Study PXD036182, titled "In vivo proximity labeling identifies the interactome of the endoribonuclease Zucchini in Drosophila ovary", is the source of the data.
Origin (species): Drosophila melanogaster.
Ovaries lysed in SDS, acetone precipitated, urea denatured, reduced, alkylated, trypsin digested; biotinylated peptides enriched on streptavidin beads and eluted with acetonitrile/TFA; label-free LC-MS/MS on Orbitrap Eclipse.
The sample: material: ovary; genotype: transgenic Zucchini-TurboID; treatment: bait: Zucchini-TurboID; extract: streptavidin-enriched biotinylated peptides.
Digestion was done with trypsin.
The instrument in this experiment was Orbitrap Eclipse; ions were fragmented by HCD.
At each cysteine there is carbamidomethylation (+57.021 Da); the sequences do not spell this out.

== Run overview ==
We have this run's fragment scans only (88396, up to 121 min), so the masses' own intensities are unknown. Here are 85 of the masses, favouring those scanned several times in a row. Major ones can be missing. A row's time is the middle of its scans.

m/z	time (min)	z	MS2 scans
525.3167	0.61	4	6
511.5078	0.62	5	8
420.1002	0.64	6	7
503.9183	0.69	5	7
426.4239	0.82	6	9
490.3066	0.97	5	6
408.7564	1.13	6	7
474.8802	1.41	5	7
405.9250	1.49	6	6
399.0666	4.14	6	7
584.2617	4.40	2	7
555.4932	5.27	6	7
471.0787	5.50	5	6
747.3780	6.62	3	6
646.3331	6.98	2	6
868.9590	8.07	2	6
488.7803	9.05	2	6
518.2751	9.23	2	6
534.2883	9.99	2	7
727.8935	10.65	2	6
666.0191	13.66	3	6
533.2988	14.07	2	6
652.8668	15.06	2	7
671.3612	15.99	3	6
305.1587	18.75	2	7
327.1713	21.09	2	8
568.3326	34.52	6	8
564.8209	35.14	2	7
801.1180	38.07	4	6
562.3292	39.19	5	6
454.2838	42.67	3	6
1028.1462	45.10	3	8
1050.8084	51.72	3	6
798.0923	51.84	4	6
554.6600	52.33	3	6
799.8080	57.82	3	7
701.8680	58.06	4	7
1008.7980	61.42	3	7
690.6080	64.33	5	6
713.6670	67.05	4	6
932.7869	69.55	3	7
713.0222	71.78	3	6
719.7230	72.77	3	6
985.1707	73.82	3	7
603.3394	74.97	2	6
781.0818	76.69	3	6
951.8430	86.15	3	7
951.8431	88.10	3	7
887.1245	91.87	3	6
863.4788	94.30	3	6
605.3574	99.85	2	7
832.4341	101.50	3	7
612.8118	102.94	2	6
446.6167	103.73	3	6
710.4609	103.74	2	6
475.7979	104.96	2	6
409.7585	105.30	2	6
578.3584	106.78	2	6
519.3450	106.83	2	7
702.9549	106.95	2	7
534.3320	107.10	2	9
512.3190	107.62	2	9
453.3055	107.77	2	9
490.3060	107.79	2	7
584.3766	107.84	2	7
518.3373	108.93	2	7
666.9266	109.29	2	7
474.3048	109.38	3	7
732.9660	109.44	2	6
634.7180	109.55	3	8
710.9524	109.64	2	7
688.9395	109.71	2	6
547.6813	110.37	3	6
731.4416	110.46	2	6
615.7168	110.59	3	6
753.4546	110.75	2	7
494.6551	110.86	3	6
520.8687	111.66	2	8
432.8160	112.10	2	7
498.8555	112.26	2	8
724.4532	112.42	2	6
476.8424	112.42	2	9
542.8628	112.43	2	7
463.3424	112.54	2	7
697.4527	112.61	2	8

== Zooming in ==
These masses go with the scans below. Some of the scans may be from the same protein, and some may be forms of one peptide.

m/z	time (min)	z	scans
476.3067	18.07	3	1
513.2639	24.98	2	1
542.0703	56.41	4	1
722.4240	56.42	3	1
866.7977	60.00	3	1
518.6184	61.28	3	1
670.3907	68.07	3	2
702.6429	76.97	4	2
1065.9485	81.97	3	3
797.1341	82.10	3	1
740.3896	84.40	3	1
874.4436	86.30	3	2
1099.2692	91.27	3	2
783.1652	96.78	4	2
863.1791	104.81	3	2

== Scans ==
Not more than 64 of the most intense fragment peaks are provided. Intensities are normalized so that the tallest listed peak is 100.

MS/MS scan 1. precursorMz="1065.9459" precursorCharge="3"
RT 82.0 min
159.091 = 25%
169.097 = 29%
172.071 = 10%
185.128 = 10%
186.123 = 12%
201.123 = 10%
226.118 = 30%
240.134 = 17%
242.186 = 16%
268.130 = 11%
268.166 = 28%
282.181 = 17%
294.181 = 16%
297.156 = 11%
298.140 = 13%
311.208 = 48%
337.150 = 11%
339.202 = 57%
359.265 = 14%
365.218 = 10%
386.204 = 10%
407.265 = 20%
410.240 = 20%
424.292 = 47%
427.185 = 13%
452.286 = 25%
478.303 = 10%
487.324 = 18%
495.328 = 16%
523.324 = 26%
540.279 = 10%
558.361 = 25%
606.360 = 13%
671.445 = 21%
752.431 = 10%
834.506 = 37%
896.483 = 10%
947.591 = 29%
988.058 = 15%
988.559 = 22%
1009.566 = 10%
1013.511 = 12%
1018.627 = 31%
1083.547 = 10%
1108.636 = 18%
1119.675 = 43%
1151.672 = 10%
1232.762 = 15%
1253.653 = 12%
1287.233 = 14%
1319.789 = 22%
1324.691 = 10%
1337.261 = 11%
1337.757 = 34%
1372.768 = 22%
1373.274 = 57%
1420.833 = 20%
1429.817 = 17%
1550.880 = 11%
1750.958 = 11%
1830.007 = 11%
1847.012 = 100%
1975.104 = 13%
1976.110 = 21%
Peak labels: none
Best hit: no confident match

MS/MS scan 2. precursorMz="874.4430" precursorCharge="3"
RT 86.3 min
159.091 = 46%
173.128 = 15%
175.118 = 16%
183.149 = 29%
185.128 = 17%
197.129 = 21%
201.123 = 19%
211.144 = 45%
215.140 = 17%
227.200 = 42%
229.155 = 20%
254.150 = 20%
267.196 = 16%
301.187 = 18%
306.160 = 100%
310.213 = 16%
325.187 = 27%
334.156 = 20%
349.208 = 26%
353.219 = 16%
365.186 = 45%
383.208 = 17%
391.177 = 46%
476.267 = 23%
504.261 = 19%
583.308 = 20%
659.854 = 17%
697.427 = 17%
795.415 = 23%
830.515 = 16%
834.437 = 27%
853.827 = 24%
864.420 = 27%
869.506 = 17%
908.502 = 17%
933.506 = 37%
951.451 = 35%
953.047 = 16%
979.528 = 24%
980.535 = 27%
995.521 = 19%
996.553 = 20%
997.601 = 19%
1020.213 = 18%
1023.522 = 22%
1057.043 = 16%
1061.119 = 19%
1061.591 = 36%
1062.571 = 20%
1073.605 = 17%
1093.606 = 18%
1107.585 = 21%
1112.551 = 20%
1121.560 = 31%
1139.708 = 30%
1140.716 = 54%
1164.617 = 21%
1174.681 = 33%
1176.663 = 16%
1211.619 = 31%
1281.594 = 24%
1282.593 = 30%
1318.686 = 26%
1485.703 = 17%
Peak labels: y1 +R at 175.118, y2 +M at 306.160, y7 at 864.420, y8 +S at 951.451, y10 +GL at 1121.560, y11 +C at 1281.594, b3 +WPV at 383.208, b7 at 795.415, b8 +L at 908.502, b9 +A at 979.528, internal PVQ at 325.187, imm. W at 159.091, b9 13C at 980.535, y11 13C at 1282.593
Best hit: WPVQNGLLAITFCGLSSLDKDMR
Probability correct: 90%
Other contenders: none

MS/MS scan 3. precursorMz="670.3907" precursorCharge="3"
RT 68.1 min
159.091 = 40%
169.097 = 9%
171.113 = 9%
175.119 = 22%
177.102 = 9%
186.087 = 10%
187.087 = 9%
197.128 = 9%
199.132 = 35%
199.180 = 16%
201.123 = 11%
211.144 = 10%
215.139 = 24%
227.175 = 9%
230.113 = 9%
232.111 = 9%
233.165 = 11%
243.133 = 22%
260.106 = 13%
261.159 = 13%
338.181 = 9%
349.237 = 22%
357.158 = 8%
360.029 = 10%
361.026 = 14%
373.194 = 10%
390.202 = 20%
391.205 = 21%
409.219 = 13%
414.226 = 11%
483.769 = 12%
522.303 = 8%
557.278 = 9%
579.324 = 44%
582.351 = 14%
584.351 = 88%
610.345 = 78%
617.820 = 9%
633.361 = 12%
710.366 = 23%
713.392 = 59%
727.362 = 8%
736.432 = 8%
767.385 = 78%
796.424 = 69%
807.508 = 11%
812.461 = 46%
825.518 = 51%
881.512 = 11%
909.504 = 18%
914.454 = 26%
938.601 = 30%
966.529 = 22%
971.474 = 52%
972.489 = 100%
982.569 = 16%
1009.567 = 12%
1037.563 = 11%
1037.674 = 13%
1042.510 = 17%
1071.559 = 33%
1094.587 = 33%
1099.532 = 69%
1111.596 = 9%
Peak labels: y1 +R at 175.119, y5 at 584.351, y6 +E at 713.392, y7 +V at 812.461, y8 +C at 972.489, y9 +V at 1071.559, b2 +NA at 186.087, b8 at 825.518, b9 +I at 938.601, b10 +V at 1037.674, b8-H2O at 807.508, b17-NH3++ at 909.504
Best hit: NALKLLTAIVCVEPQLAR
Probability correct: 90%
Other contenders: none
Probably mixed in: RAWPVWLGAGFGMGIAYR/3 at m/z 670.02, with y2 at 338.181, y3 at 409.219, b3 at 414.226, y4 at 522.303, y5 at 579.324, b5 at 610.345, y6 at 710.366, y7 at 767.385, b6 at 796.424, y8 at 914.454, b8 at 966.529, y9 at 971.474, b9 at 1037.563, y10 at 1042.510, b10 at 1094.587, y11 at 1099.532

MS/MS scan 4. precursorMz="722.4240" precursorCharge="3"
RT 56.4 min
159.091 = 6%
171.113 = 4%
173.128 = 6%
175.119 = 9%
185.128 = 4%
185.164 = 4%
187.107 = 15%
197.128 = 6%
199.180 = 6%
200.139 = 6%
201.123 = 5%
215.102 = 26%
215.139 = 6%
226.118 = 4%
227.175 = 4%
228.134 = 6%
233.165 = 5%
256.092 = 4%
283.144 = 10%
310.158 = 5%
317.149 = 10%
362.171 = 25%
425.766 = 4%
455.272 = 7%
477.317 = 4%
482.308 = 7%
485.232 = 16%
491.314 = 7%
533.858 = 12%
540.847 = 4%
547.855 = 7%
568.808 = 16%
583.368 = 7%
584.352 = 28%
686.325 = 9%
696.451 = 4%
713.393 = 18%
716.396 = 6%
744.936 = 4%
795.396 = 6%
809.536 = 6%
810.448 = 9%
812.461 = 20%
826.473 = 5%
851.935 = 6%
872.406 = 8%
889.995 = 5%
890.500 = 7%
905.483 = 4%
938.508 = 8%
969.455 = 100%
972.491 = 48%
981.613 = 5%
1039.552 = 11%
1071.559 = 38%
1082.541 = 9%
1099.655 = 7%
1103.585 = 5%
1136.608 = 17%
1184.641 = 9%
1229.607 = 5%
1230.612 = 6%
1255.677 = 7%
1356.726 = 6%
Compared with scan 3, this peptide measures about 156.10 Da heavier. The peaks in common include that scan's y1, y5, y6, y7, y8 and y9. Moved by the same mass: that scan's b8 to 981.613 (b9 here).
Peak labels: y1 +R at 175.119, y5 at 584.352, y6 +E at 713.393, y7 +V at 812.461, y8 +C at 972.491, y9 +V at 1071.559, y10 +I at 1184.641, y11 +A at 1255.677, y12 +T at 1356.726, b4 at 455.272, b5 +K at 583.368, b6 +L at 696.451, b7 +L at 809.536, b9 +TA at 981.613, b9++ at 491.314, b10++ +I at 547.855, b9-H2O++ at 482.308
Best hit: RNALKLLTAIVCVEPQLAR
Probability correct: 99%
Other contenders: none

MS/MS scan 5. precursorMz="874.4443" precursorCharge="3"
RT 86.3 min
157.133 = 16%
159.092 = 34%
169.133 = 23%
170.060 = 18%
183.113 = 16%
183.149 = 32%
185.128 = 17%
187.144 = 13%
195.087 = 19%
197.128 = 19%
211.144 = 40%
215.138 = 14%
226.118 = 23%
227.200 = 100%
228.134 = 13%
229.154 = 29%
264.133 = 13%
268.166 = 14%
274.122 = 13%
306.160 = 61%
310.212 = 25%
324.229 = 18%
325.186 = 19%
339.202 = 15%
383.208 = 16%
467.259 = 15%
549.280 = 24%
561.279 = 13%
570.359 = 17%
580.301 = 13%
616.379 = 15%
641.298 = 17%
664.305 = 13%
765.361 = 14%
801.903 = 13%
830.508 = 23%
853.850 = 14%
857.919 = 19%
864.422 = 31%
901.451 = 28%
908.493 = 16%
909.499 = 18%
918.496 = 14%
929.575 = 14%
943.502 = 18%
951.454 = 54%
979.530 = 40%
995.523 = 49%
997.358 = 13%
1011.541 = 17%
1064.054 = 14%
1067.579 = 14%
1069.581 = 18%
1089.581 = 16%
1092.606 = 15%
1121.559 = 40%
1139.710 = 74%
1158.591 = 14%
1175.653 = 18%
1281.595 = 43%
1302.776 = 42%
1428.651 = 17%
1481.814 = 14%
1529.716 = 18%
Same precursor as scan 2 and at about the same time. Recurring here: scan 2's b3, b8, b9, y2, y7, y8, y10 and y11.
Peak labels: y2 +MR at 306.160, y4 +KD at 549.280, y5 +D at 664.305, y7 +SL at 864.422, y8 +S at 951.454, y10 +GL at 1121.559, y10++ at 561.279, y11 +C at 1281.595, y11++ at 641.298, y12 +F at 1428.651, y13 +T at 1529.716, y13++ at 765.361, b3 +WPV at 383.208, b8 at 908.493, b9 +A at 979.530, b10 +I at 1092.606, b21++ at 1158.591, b11-H2O at 1175.653, internal PVQ at 325.186, imm. W at 159.092, b8 13C at 909.499
Best hit: WPVQNGLLAITFCGLSSLDKDMR
Probability correct: 99%
Other contenders: none

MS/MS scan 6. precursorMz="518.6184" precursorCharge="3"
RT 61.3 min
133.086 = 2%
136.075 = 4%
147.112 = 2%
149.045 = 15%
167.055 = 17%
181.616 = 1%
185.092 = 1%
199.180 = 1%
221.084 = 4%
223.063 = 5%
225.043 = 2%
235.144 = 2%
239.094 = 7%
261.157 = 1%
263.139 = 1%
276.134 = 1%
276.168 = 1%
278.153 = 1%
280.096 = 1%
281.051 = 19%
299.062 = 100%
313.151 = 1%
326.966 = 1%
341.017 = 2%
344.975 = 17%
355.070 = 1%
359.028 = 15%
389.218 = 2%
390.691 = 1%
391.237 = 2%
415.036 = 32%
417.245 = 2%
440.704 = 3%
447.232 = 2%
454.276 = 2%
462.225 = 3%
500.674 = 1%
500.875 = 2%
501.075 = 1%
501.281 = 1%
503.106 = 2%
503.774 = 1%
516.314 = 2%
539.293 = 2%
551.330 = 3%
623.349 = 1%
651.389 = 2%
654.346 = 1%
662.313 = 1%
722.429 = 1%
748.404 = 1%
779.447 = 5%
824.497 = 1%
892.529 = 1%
Peak labels: y1 +K at 147.112, y2 +M at 278.153, y3 +L at 391.237, y5 +FI at 651.389, y6 +A at 722.429, y7 +G at 779.447, y8 +I at 892.529, b2 +VY at 263.139, b6 at 662.313, a2 at 235.144, imm. Y at 136.075
Best hit: VYSPSQIGAFILMK
Probability correct: 90%
Other contenders: none

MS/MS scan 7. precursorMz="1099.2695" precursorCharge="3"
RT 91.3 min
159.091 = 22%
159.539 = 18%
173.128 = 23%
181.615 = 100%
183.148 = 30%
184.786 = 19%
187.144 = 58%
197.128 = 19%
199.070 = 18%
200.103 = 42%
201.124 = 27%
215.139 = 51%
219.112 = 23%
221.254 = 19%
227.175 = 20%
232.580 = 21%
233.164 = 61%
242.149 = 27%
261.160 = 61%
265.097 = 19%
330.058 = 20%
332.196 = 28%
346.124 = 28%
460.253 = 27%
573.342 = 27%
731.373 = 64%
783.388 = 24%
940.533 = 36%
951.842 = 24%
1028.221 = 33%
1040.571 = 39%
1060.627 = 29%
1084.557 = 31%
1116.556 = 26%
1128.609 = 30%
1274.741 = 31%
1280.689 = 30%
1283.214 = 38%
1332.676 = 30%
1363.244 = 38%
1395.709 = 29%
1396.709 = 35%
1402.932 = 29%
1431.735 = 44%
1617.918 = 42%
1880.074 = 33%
Peak labels: y3++ +LLK at 187.144, y9 at 1060.627, y11 +TL at 1274.741, y14 +ETL at 1617.918, y16 +YV at 1880.074, y16++ at 940.533, b2 +LF at 261.160, b3 +A at 332.196, b4 +Q at 460.253, b5 +I at 573.342, b10 at 1116.556, b13-H2O at 1396.709, b25-H2O++ at 1395.709, a2 at 233.164
Best hit: LFAQIEQGQTVQAYVETLTLSKMMPLLLK with an M+2 precursor
Probability correct: 90%
Other contenders: none

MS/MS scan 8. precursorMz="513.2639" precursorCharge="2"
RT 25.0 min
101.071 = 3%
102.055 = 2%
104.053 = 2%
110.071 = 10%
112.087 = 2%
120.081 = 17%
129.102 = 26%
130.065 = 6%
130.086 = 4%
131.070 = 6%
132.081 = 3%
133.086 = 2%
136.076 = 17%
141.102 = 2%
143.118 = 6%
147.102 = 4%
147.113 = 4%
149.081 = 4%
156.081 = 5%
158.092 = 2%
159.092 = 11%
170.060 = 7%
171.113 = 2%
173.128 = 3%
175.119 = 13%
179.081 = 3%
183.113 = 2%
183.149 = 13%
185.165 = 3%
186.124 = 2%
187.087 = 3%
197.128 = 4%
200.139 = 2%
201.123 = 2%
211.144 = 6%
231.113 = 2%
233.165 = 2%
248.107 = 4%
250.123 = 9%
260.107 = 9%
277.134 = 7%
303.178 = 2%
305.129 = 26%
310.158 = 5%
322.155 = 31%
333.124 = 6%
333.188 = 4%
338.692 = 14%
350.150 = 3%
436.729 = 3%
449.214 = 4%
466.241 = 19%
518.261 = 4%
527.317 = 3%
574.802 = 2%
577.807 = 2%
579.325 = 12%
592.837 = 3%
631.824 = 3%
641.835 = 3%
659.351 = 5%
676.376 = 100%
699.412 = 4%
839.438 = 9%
Peak labels: y1 +R at 175.119, y2 +Q at 303.178, y3 +Y at 466.241, y4 +I at 579.325, y5 +P at 676.376, y5++ at 338.692, y6 +Y at 839.438, b2 +WY at 350.150, y1-NH3 at 158.092, y3-NH3 at 449.214, y5-NH3 at 659.351, a2 at 322.155, internal PI-CO at 183.149, internal PI at 211.144, imm. Q at 101.071, imm. R-NH3 at 112.087, imm. Y at 136.076, imm. W at 159.092
Best hit: WYPIYQR
Probability correct: 99%
Other contenders: none

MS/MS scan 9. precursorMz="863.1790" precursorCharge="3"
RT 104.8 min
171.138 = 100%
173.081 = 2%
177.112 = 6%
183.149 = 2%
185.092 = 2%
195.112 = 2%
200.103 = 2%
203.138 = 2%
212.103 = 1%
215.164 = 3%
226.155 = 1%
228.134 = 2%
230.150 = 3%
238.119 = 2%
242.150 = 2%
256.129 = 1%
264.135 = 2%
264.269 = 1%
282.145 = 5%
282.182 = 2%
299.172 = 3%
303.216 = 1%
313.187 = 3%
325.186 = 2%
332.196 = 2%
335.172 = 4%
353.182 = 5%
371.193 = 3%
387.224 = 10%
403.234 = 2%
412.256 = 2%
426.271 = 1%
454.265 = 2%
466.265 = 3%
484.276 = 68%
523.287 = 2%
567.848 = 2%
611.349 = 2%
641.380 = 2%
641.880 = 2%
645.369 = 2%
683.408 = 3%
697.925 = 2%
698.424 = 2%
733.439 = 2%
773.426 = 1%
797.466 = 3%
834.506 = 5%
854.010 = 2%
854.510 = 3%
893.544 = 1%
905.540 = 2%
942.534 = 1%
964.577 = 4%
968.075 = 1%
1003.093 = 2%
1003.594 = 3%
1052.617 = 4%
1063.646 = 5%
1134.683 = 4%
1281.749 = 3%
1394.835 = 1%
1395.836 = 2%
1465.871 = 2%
Peak labels: y2 +AL at 203.138, y4 +PS at 387.224, y5 +P at 484.276, b2 +TK at 230.150, b6 at 683.408, b8 +PI at 893.544, b9 +A at 964.577, b10 +V at 1063.646, b11 +A at 1134.683, b11++ at 567.848, b12 +F at 1281.749, b12++ at 641.380, b13 +L at 1394.835, b13++ at 697.925, b14 +A at 1465.871, b14++ at 733.439, b15++ +Q at 797.466, b16++ +I at 854.010, b19++ +INA at 1003.093, b20++ +V at 1052.617, y5-H2O at 466.265, internal PSA-H2O at 238.119, internal AVA at 242.150, internal PSA at 256.129, internal PPS-H2O at 264.135, internal PPS at 282.145, internal PIA at 282.182, internal INA at 299.172, internal LAQ at 313.187, internal AFL at 332.196, internal PPSA at 353.182, internal AFLA at 403.234, internal IINA at 412.256, internal LAQI at 426.271, internal PKDL at 454.265, b12++ 13C at 641.880, b13++ 13C at 698.424, b16++ 13C at 854.510, b19++ 13C at 1003.594, b13 13C at 1395.836
Best hit: TKPKDLPIAVAFLAQIINAVPPSAL
Probability correct: 99%
Other contenders: none

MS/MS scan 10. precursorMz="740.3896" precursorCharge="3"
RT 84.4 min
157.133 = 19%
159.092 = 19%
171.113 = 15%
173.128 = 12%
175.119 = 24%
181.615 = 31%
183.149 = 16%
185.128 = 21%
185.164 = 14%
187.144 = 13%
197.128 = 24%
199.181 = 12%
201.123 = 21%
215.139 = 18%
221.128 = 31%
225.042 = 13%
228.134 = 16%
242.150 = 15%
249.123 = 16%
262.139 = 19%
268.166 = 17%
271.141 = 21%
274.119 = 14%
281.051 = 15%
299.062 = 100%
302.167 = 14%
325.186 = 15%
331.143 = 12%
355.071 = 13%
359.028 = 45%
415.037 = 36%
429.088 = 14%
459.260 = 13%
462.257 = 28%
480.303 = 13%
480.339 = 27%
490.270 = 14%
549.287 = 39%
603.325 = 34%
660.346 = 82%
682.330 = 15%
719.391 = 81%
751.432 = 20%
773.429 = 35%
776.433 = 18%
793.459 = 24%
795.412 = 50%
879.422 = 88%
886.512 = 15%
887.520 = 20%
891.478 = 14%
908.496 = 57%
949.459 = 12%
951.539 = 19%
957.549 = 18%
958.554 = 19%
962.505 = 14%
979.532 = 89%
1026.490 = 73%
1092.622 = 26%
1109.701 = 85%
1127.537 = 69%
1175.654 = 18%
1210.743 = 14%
Relative to scan 2, this peptide measures about 402.16 Da lighter. Recurring here: that scan's b7, b8 and b9. Moved by the same mass: scan 2's y7 to 462.257 (y4 here), y8 to 549.287 (y5 here), y10 to 719.391 (y7 here), y11 to 879.422 (y8 here).
Peak labels: y2 +DK at 262.139, y4 +SL at 462.257, y5 +S at 549.287, y7 +GL at 719.391, y8 +C at 879.422, y9 +F at 1026.490, y10 +T at 1127.537, b6 at 682.330, b7 +L at 795.412, b8 +L at 908.496, b9 +A at 979.532, b10 +I at 1092.622, b8-NH3 at 891.478, b9-NH3 at 962.505, b11-H2O at 1175.654, a9 at 951.539, internal PVQ at 325.186, internal CGL at 331.143, imm. W at 159.092
Best hit: WPVQNGLLAITFCGLSSLDK
Probability correct: 99%
Other contenders: none

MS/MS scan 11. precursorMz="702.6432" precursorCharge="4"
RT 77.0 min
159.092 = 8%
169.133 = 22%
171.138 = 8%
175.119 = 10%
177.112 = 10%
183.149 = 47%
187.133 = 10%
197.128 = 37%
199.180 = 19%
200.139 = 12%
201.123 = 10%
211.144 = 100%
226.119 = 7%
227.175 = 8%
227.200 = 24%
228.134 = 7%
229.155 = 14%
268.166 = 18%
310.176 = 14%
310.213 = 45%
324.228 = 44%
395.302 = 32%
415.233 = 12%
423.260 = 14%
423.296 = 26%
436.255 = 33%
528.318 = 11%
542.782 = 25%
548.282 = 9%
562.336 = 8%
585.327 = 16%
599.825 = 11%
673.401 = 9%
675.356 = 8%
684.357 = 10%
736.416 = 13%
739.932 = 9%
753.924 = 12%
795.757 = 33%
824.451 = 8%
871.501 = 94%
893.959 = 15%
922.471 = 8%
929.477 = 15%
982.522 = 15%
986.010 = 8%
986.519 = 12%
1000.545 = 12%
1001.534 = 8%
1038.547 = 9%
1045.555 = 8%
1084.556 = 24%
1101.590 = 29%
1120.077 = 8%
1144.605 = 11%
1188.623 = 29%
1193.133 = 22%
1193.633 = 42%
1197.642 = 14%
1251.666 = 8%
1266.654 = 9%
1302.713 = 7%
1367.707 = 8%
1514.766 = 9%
Peak labels: y2 +YK at 310.176, y3 +L at 423.260, y5 +HL at 673.401, y7 +PT at 871.501, y7++ at 436.255, y8 +E at 1000.545, y9 +T at 1101.590, y10 +S at 1188.623, y15++ at 893.959, y16++ +A at 929.477, y17++ +I at 986.010, y20++ +GLF at 1144.605, b2 +VP at 197.128, b3 +L at 310.213, b4 +I at 423.296, b14++ at 753.924, y9-NH3 at 1084.556, y9-NH3++ at 542.782, a2 at 169.133, a4 at 395.302, internal PL-CO at 183.149, internal LI-CO at 199.180, internal NL-CO at 200.139, internal LS at 201.123, internal PL at 211.144, internal LI at 227.175, internal NL at 228.134, internal IPG at 268.166, internal PLI at 324.228, internal PGLF at 415.233, internal PGLFI at 528.318, internal PTHLL at 562.336, y17++ 13C at 986.519
Best hit: VPLIPGLFIAHSFNLSTEPTHLLYK
Probability correct: 99%
Other contenders: none

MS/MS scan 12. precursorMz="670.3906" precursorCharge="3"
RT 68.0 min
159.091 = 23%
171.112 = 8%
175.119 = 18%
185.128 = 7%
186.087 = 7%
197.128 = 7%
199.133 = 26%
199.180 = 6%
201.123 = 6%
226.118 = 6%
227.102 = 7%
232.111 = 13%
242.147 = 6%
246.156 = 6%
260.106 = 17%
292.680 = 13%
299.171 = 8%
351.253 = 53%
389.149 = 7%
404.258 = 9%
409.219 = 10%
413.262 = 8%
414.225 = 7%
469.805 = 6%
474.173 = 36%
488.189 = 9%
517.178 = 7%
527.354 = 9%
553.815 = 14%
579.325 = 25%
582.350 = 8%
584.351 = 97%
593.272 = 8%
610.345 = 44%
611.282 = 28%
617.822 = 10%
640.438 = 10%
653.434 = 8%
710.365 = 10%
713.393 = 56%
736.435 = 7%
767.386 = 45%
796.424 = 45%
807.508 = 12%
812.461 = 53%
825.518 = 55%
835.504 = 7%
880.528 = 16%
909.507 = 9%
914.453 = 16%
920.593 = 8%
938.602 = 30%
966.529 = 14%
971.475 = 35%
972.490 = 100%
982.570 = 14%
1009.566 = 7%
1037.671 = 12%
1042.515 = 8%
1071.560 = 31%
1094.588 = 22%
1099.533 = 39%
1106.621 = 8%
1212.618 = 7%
Same precursor as scan 3 and at about the same time. Recurring here: scan 3's b9, b10, y1, y5, y6, y7, y8 and y9.
Peak labels: y1 +R at 175.119, y2 +A at 246.156, y5 +PQL at 584.351, y5++ at 292.680, y6 +E at 713.393, y7 +V at 812.461, y8 +C at 972.490, y9 +V at 1071.560, b2 +NA at 186.087, b3 +L at 299.171, b6 +KLL at 653.434, b8 +TA at 825.518, b8++ at 413.262, b9 +I at 938.602, b9++ at 469.805, b10 +V at 1037.671, b8-H2O at 807.508, b8-H2O++ at 404.258, b9-H2O at 920.593, b17-NH3++ at 909.507, internal AL at 185.128, internal PQ at 226.118, internal EP at 227.102, internal VC-CO at 232.111, internal VC at 260.106, internal CVE at 389.149
Best hit: NALKLLTAIVCVEPQLAR
Probability correct: 99%
Other contenders: none
Probably mixed in: RAWPVWLGAGFGMGIAYR/3 at m/z 670.02, with y3 at 409.219, b3 at 414.225, y5 at 579.325, b5 at 610.345, y6 at 710.365, y7 at 767.386, b6 at 796.424, y8 at 914.453, b8 at 966.529, y9 at 971.475, y10 at 1042.515, b10 at 1094.588, y11 at 1099.533, y12 at 1212.618

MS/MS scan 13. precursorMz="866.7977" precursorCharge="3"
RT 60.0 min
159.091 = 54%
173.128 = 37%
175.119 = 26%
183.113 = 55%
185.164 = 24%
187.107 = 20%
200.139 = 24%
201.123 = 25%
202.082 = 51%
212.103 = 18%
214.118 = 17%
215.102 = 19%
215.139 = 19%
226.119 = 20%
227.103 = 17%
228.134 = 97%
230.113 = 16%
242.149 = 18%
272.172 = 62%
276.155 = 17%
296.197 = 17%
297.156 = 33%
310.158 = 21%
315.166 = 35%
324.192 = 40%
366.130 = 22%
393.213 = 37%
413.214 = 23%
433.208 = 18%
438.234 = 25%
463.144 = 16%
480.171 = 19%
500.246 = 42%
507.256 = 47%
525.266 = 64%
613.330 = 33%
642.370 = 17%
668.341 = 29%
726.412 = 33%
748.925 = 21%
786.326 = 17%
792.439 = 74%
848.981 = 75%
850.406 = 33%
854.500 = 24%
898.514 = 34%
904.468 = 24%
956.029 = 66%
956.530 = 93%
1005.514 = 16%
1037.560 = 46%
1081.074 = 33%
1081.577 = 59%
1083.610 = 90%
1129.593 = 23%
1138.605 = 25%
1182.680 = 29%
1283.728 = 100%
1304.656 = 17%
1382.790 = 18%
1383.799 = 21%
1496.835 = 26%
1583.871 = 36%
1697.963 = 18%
Peak labels: y2 +EK at 276.155, y3 +H at 413.214, y4 +S at 500.246, y5 +L at 613.330, y6 +L at 726.412, y7 +K at 854.500, y9 +TQ at 1083.610, y10 +V at 1182.680, y11 +T at 1283.728, y11++ at 642.370, y12 +V at 1382.790, y13 +N at 1496.835, y13++ at 748.925, y14 +S at 1583.871, y14++ at 792.439, y15++ +L at 848.981, y16++ +V at 898.514, y17++ +D at 956.029, y18++ +Y at 1037.560, y19++ +S at 1081.074, b3 +[Gln->pyro-Glu]-QVL at 324.192, b4 +N at 438.234, b5 +S at 525.266, y20-NH3++ at 1129.593, b5-H2O at 507.256, b7-NH3 at 786.326, a2 at 183.113, a3 at 296.197, internal LS-CO at 173.128, internal DV-CO at 187.107, internal LN-CO at 200.139, internal LS at 201.123, internal NS at 202.082, internal TQ-H2O at 212.103, internal NV at 214.118, internal DV at 215.102, internal LN at 228.134, internal TQ at 230.113, internal LNS-H2O at 297.156, internal LNS at 315.166, internal SYD at 366.130, internal NSYD at 480.171, y17++ 13C at 956.530, y19++ 13C at 1081.577, y12 13C at 1383.799
Best hit: [Gln->pyro-Glu]-QVLNSYDVLSNVTVTQKLLSHEK
Probability correct: 99%
Other contenders: none

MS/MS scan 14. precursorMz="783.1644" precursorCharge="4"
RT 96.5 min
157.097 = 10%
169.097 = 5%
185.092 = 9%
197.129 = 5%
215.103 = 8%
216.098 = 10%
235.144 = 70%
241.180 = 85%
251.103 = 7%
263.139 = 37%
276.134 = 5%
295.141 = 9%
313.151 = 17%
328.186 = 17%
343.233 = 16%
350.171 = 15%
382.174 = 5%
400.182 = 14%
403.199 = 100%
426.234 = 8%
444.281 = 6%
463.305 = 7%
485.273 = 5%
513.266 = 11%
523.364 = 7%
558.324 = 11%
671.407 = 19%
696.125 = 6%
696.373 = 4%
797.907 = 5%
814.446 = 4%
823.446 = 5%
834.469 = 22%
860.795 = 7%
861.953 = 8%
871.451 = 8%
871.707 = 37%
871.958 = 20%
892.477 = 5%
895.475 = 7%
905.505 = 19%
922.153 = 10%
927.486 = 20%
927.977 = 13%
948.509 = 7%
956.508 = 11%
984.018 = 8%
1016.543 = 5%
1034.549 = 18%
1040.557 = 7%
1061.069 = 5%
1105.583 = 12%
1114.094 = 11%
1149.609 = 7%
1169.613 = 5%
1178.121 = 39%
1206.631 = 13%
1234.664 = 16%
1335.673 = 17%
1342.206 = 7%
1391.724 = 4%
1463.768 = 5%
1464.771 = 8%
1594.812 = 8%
Peak labels: y3 +PVK at 343.233, y4 +T at 444.281, y5 +N at 558.324, y6 +L at 671.407, y7 +Y at 834.469, y8 +A at 905.505, y9 +E at 1034.549, y10 +A at 1105.583, y11 +T at 1206.631, y12 +E at 1335.673, y13 +K at 1463.768, y14 +M at 1594.812, y14++ at 797.907, y15++ +K at 861.953, y17++ +LM at 984.018, y18++ +I at 1040.557, y19++ +F at 1114.094, y20++ +A at 1149.609, y21++ +G at 1178.121, y22++ +I at 1234.664, y22+++ at 823.446, y24++ +SQ at 1342.206, y26+++ +SP at 956.508, b2 +VY at 263.139, b3 +S at 350.171, y9-H2O at 1016.543, y21-NH3++ at 1169.613, a2 at 235.144, internal SP-CO at 157.097, internal SP at 185.092, internal PV at 197.129, internal SQ at 216.098, internal YS at 251.103, internal GAF at 276.134, internal PSQ-H2O at 295.141, internal PSQ at 313.151, internal SPSQ at 400.182, internal PSQI at 426.234, y13 13C at 1464.771
Best hit: VYSPSQIGAFILMKMKETAEAYLNTPVK
Probability correct: 99%
Other contenders: none

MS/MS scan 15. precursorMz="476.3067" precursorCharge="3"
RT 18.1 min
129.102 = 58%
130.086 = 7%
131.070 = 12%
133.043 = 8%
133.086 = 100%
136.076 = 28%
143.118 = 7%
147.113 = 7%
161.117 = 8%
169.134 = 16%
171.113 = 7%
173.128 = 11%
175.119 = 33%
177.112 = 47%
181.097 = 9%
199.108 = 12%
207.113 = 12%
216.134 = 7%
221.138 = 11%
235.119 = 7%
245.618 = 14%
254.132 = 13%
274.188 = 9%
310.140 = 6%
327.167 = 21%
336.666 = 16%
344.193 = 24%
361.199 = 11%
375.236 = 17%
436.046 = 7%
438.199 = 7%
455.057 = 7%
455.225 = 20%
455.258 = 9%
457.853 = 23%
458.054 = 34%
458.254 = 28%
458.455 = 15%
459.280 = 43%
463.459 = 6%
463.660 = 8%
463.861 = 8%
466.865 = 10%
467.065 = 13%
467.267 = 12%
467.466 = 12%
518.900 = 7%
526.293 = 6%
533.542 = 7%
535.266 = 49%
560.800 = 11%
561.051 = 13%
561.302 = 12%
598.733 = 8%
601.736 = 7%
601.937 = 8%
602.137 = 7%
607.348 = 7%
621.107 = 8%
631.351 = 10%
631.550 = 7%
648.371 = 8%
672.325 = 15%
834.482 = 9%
Peak labels: none
Best hit: unknown

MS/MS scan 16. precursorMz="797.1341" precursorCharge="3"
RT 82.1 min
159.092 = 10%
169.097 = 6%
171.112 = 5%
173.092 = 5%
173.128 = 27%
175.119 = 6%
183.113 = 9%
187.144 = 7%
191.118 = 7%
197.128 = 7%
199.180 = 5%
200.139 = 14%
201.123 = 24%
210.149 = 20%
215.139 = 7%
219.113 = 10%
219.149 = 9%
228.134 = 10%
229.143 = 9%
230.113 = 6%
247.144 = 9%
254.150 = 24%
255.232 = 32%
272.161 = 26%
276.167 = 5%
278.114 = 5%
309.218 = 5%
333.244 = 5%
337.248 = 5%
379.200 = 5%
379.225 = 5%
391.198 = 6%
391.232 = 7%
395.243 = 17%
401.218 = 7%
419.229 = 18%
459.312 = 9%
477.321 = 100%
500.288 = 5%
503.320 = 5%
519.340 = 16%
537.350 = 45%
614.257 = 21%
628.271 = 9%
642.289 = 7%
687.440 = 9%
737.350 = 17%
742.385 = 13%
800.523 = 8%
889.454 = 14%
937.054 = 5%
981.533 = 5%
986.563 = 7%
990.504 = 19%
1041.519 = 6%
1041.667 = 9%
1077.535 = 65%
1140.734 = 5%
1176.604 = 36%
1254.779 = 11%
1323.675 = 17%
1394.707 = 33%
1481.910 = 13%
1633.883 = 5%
Peak labels: y4 at 503.320, y6 +AL at 687.440, y7 +L at 800.523, y9 +QL at 1041.667, y10 +V at 1140.734, y11 +N at 1254.779, y13 +NL at 1481.910, b2 +AT at 173.092, b3 +V at 272.161, b4 +F at 419.229, b3-H2O at 254.150, b4-H2O at 401.218, b5-H2O at 500.288, a4 at 391.232
Best hit: ATVFVNYINLNVQLLALDLKK
Probability correct: 99%
Other contenders: none
Probably mixed in: TVAFVSTFATFFTR/2 at m/z 797.92, with y1 at 175.119, b2 at 201.123, y2 at 276.167, y6 at 742.385, y7 at 889.454, y8 at 990.504, y9 at 1077.535, y10 at 1176.604, y11 at 1323.675, y12 at 1394.707

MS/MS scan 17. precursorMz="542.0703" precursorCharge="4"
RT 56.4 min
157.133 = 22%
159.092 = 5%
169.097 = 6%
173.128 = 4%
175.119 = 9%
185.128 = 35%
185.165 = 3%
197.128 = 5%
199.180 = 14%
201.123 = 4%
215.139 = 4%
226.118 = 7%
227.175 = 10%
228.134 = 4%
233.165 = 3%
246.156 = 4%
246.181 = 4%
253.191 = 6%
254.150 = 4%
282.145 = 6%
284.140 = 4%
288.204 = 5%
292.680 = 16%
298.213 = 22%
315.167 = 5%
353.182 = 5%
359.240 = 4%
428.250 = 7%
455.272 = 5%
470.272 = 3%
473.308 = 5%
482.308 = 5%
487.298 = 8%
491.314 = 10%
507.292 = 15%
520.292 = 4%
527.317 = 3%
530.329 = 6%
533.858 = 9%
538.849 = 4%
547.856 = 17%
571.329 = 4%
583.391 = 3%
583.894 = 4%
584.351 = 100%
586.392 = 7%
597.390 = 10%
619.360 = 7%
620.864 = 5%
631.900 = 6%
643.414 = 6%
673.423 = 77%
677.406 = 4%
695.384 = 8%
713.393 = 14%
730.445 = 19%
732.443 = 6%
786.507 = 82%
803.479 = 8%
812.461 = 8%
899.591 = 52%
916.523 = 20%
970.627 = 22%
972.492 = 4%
Same neutral mass as scan 4, in a different charge state and at about the same time. The peaks in common include scan 4's b4, b9++, b10++, y1, y5, y6, y7 and y8.
Peak labels: y1 +R at 175.119, y2 +A at 246.156, y3 +L at 359.240, y4 +Q at 487.298, y5 +P at 584.351, y5++ at 292.680, y6 +E at 713.393, y7 +V at 812.461, y8 +C at 972.492, b4 at 455.272, b9++ at 491.314, b10++ +I at 547.856, b11++ +V at 597.390, b12++ +C at 677.406, y4-NH3 at 470.272, y6-H2O at 695.384, b9-H2O++ at 482.308, b10-H2O++ at 538.849
Best hit: RNALKLLTAIVCVEPQLAR
Probability correct: 99%
Other contenders: none
Probably mixed in: APWSLLELR/2 at m/z 542.81, with b2 at 169.097, y2 at 288.204, y4 at 530.329, y5 at 643.414, y6 at 730.445, y7 at 916.523

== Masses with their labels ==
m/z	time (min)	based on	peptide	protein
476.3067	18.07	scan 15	not assigned	-
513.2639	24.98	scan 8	WYPIYQR	mRpL23
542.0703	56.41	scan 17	RNALKLLTAIVCVEPQLAR	Nucleolar pre-ribosomal-associated protein 1 (Q9VD07)
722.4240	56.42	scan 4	RNALKLLTAIVCVEPQLAR	Nucleolar pre-ribosomal-associated protein 1 (Q9VD07)
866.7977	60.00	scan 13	[Gln->pyro-Glu]-QVLNSYDVLSNVTVTQKLLSHEK	Nucleolar pre-ribosomal-associated protein 1 (Q9VD07)
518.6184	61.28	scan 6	VYSPSQIGAFILMK	Hsc70-5
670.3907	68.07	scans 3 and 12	NALKLLTAIVCVEPQLAR	Nucleolar pre-ribosomal-associated protein 1 (Q9VD07)
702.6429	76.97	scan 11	VPLIPGLFIAHSFNLSTEPTHLLYK	Nucleolar pre-ribosomal-associated protein 1 (Q9VD07)
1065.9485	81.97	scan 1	not assigned	-
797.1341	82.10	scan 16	ATVFVNYINLNVQLLALDLKK	Nucleolar pre-ribosomal-associated protein 1 (Q9VD07)
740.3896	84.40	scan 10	WPVQNGLLAITFCGLSSLDK	Nucleolar pre-ribosomal-associated protein 1 (Q9VD07)
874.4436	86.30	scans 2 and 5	WPVQNGLLAITFCGLSSLDKDMR	Nucleolar pre-ribosomal-associated protein 1 (Q9VD07)
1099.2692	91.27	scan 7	LFAQIEQGQTVQAYVETLTLSKMMPLLLK with an M+2 precursor	Nucleolar pre-ribosomal-associated protein 1 (Q9VD07)
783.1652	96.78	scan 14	VYSPSQIGAFILMKMKETAEAYLNTPVK	Hsc70-5
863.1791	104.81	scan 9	TKPKDLPIAVAFLAQIINAVPPSAL	Nucleolar pre-ribosomal-associated protein 1 (Q9VD07)

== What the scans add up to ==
- Scans 2, 3, 4, 5, 7, 9, 10, 11, 12, 13, 16 and 17: 9 peptides of Nucleolar pre-ribosomal-associated protein 1 (Dmel\CG12499, Q9VD07). These scans cover residues 229-270, 475-499, 791-819, 1339-1359, 1675-1697 and 1753-1777 of its 2059 residues.
- Scans 6 and 14: 2 peptides of Heat shock 70 kDa protein cognate 5 (Hsc70-5, P29845). These scans cover residues 160-187 of its 686 residues.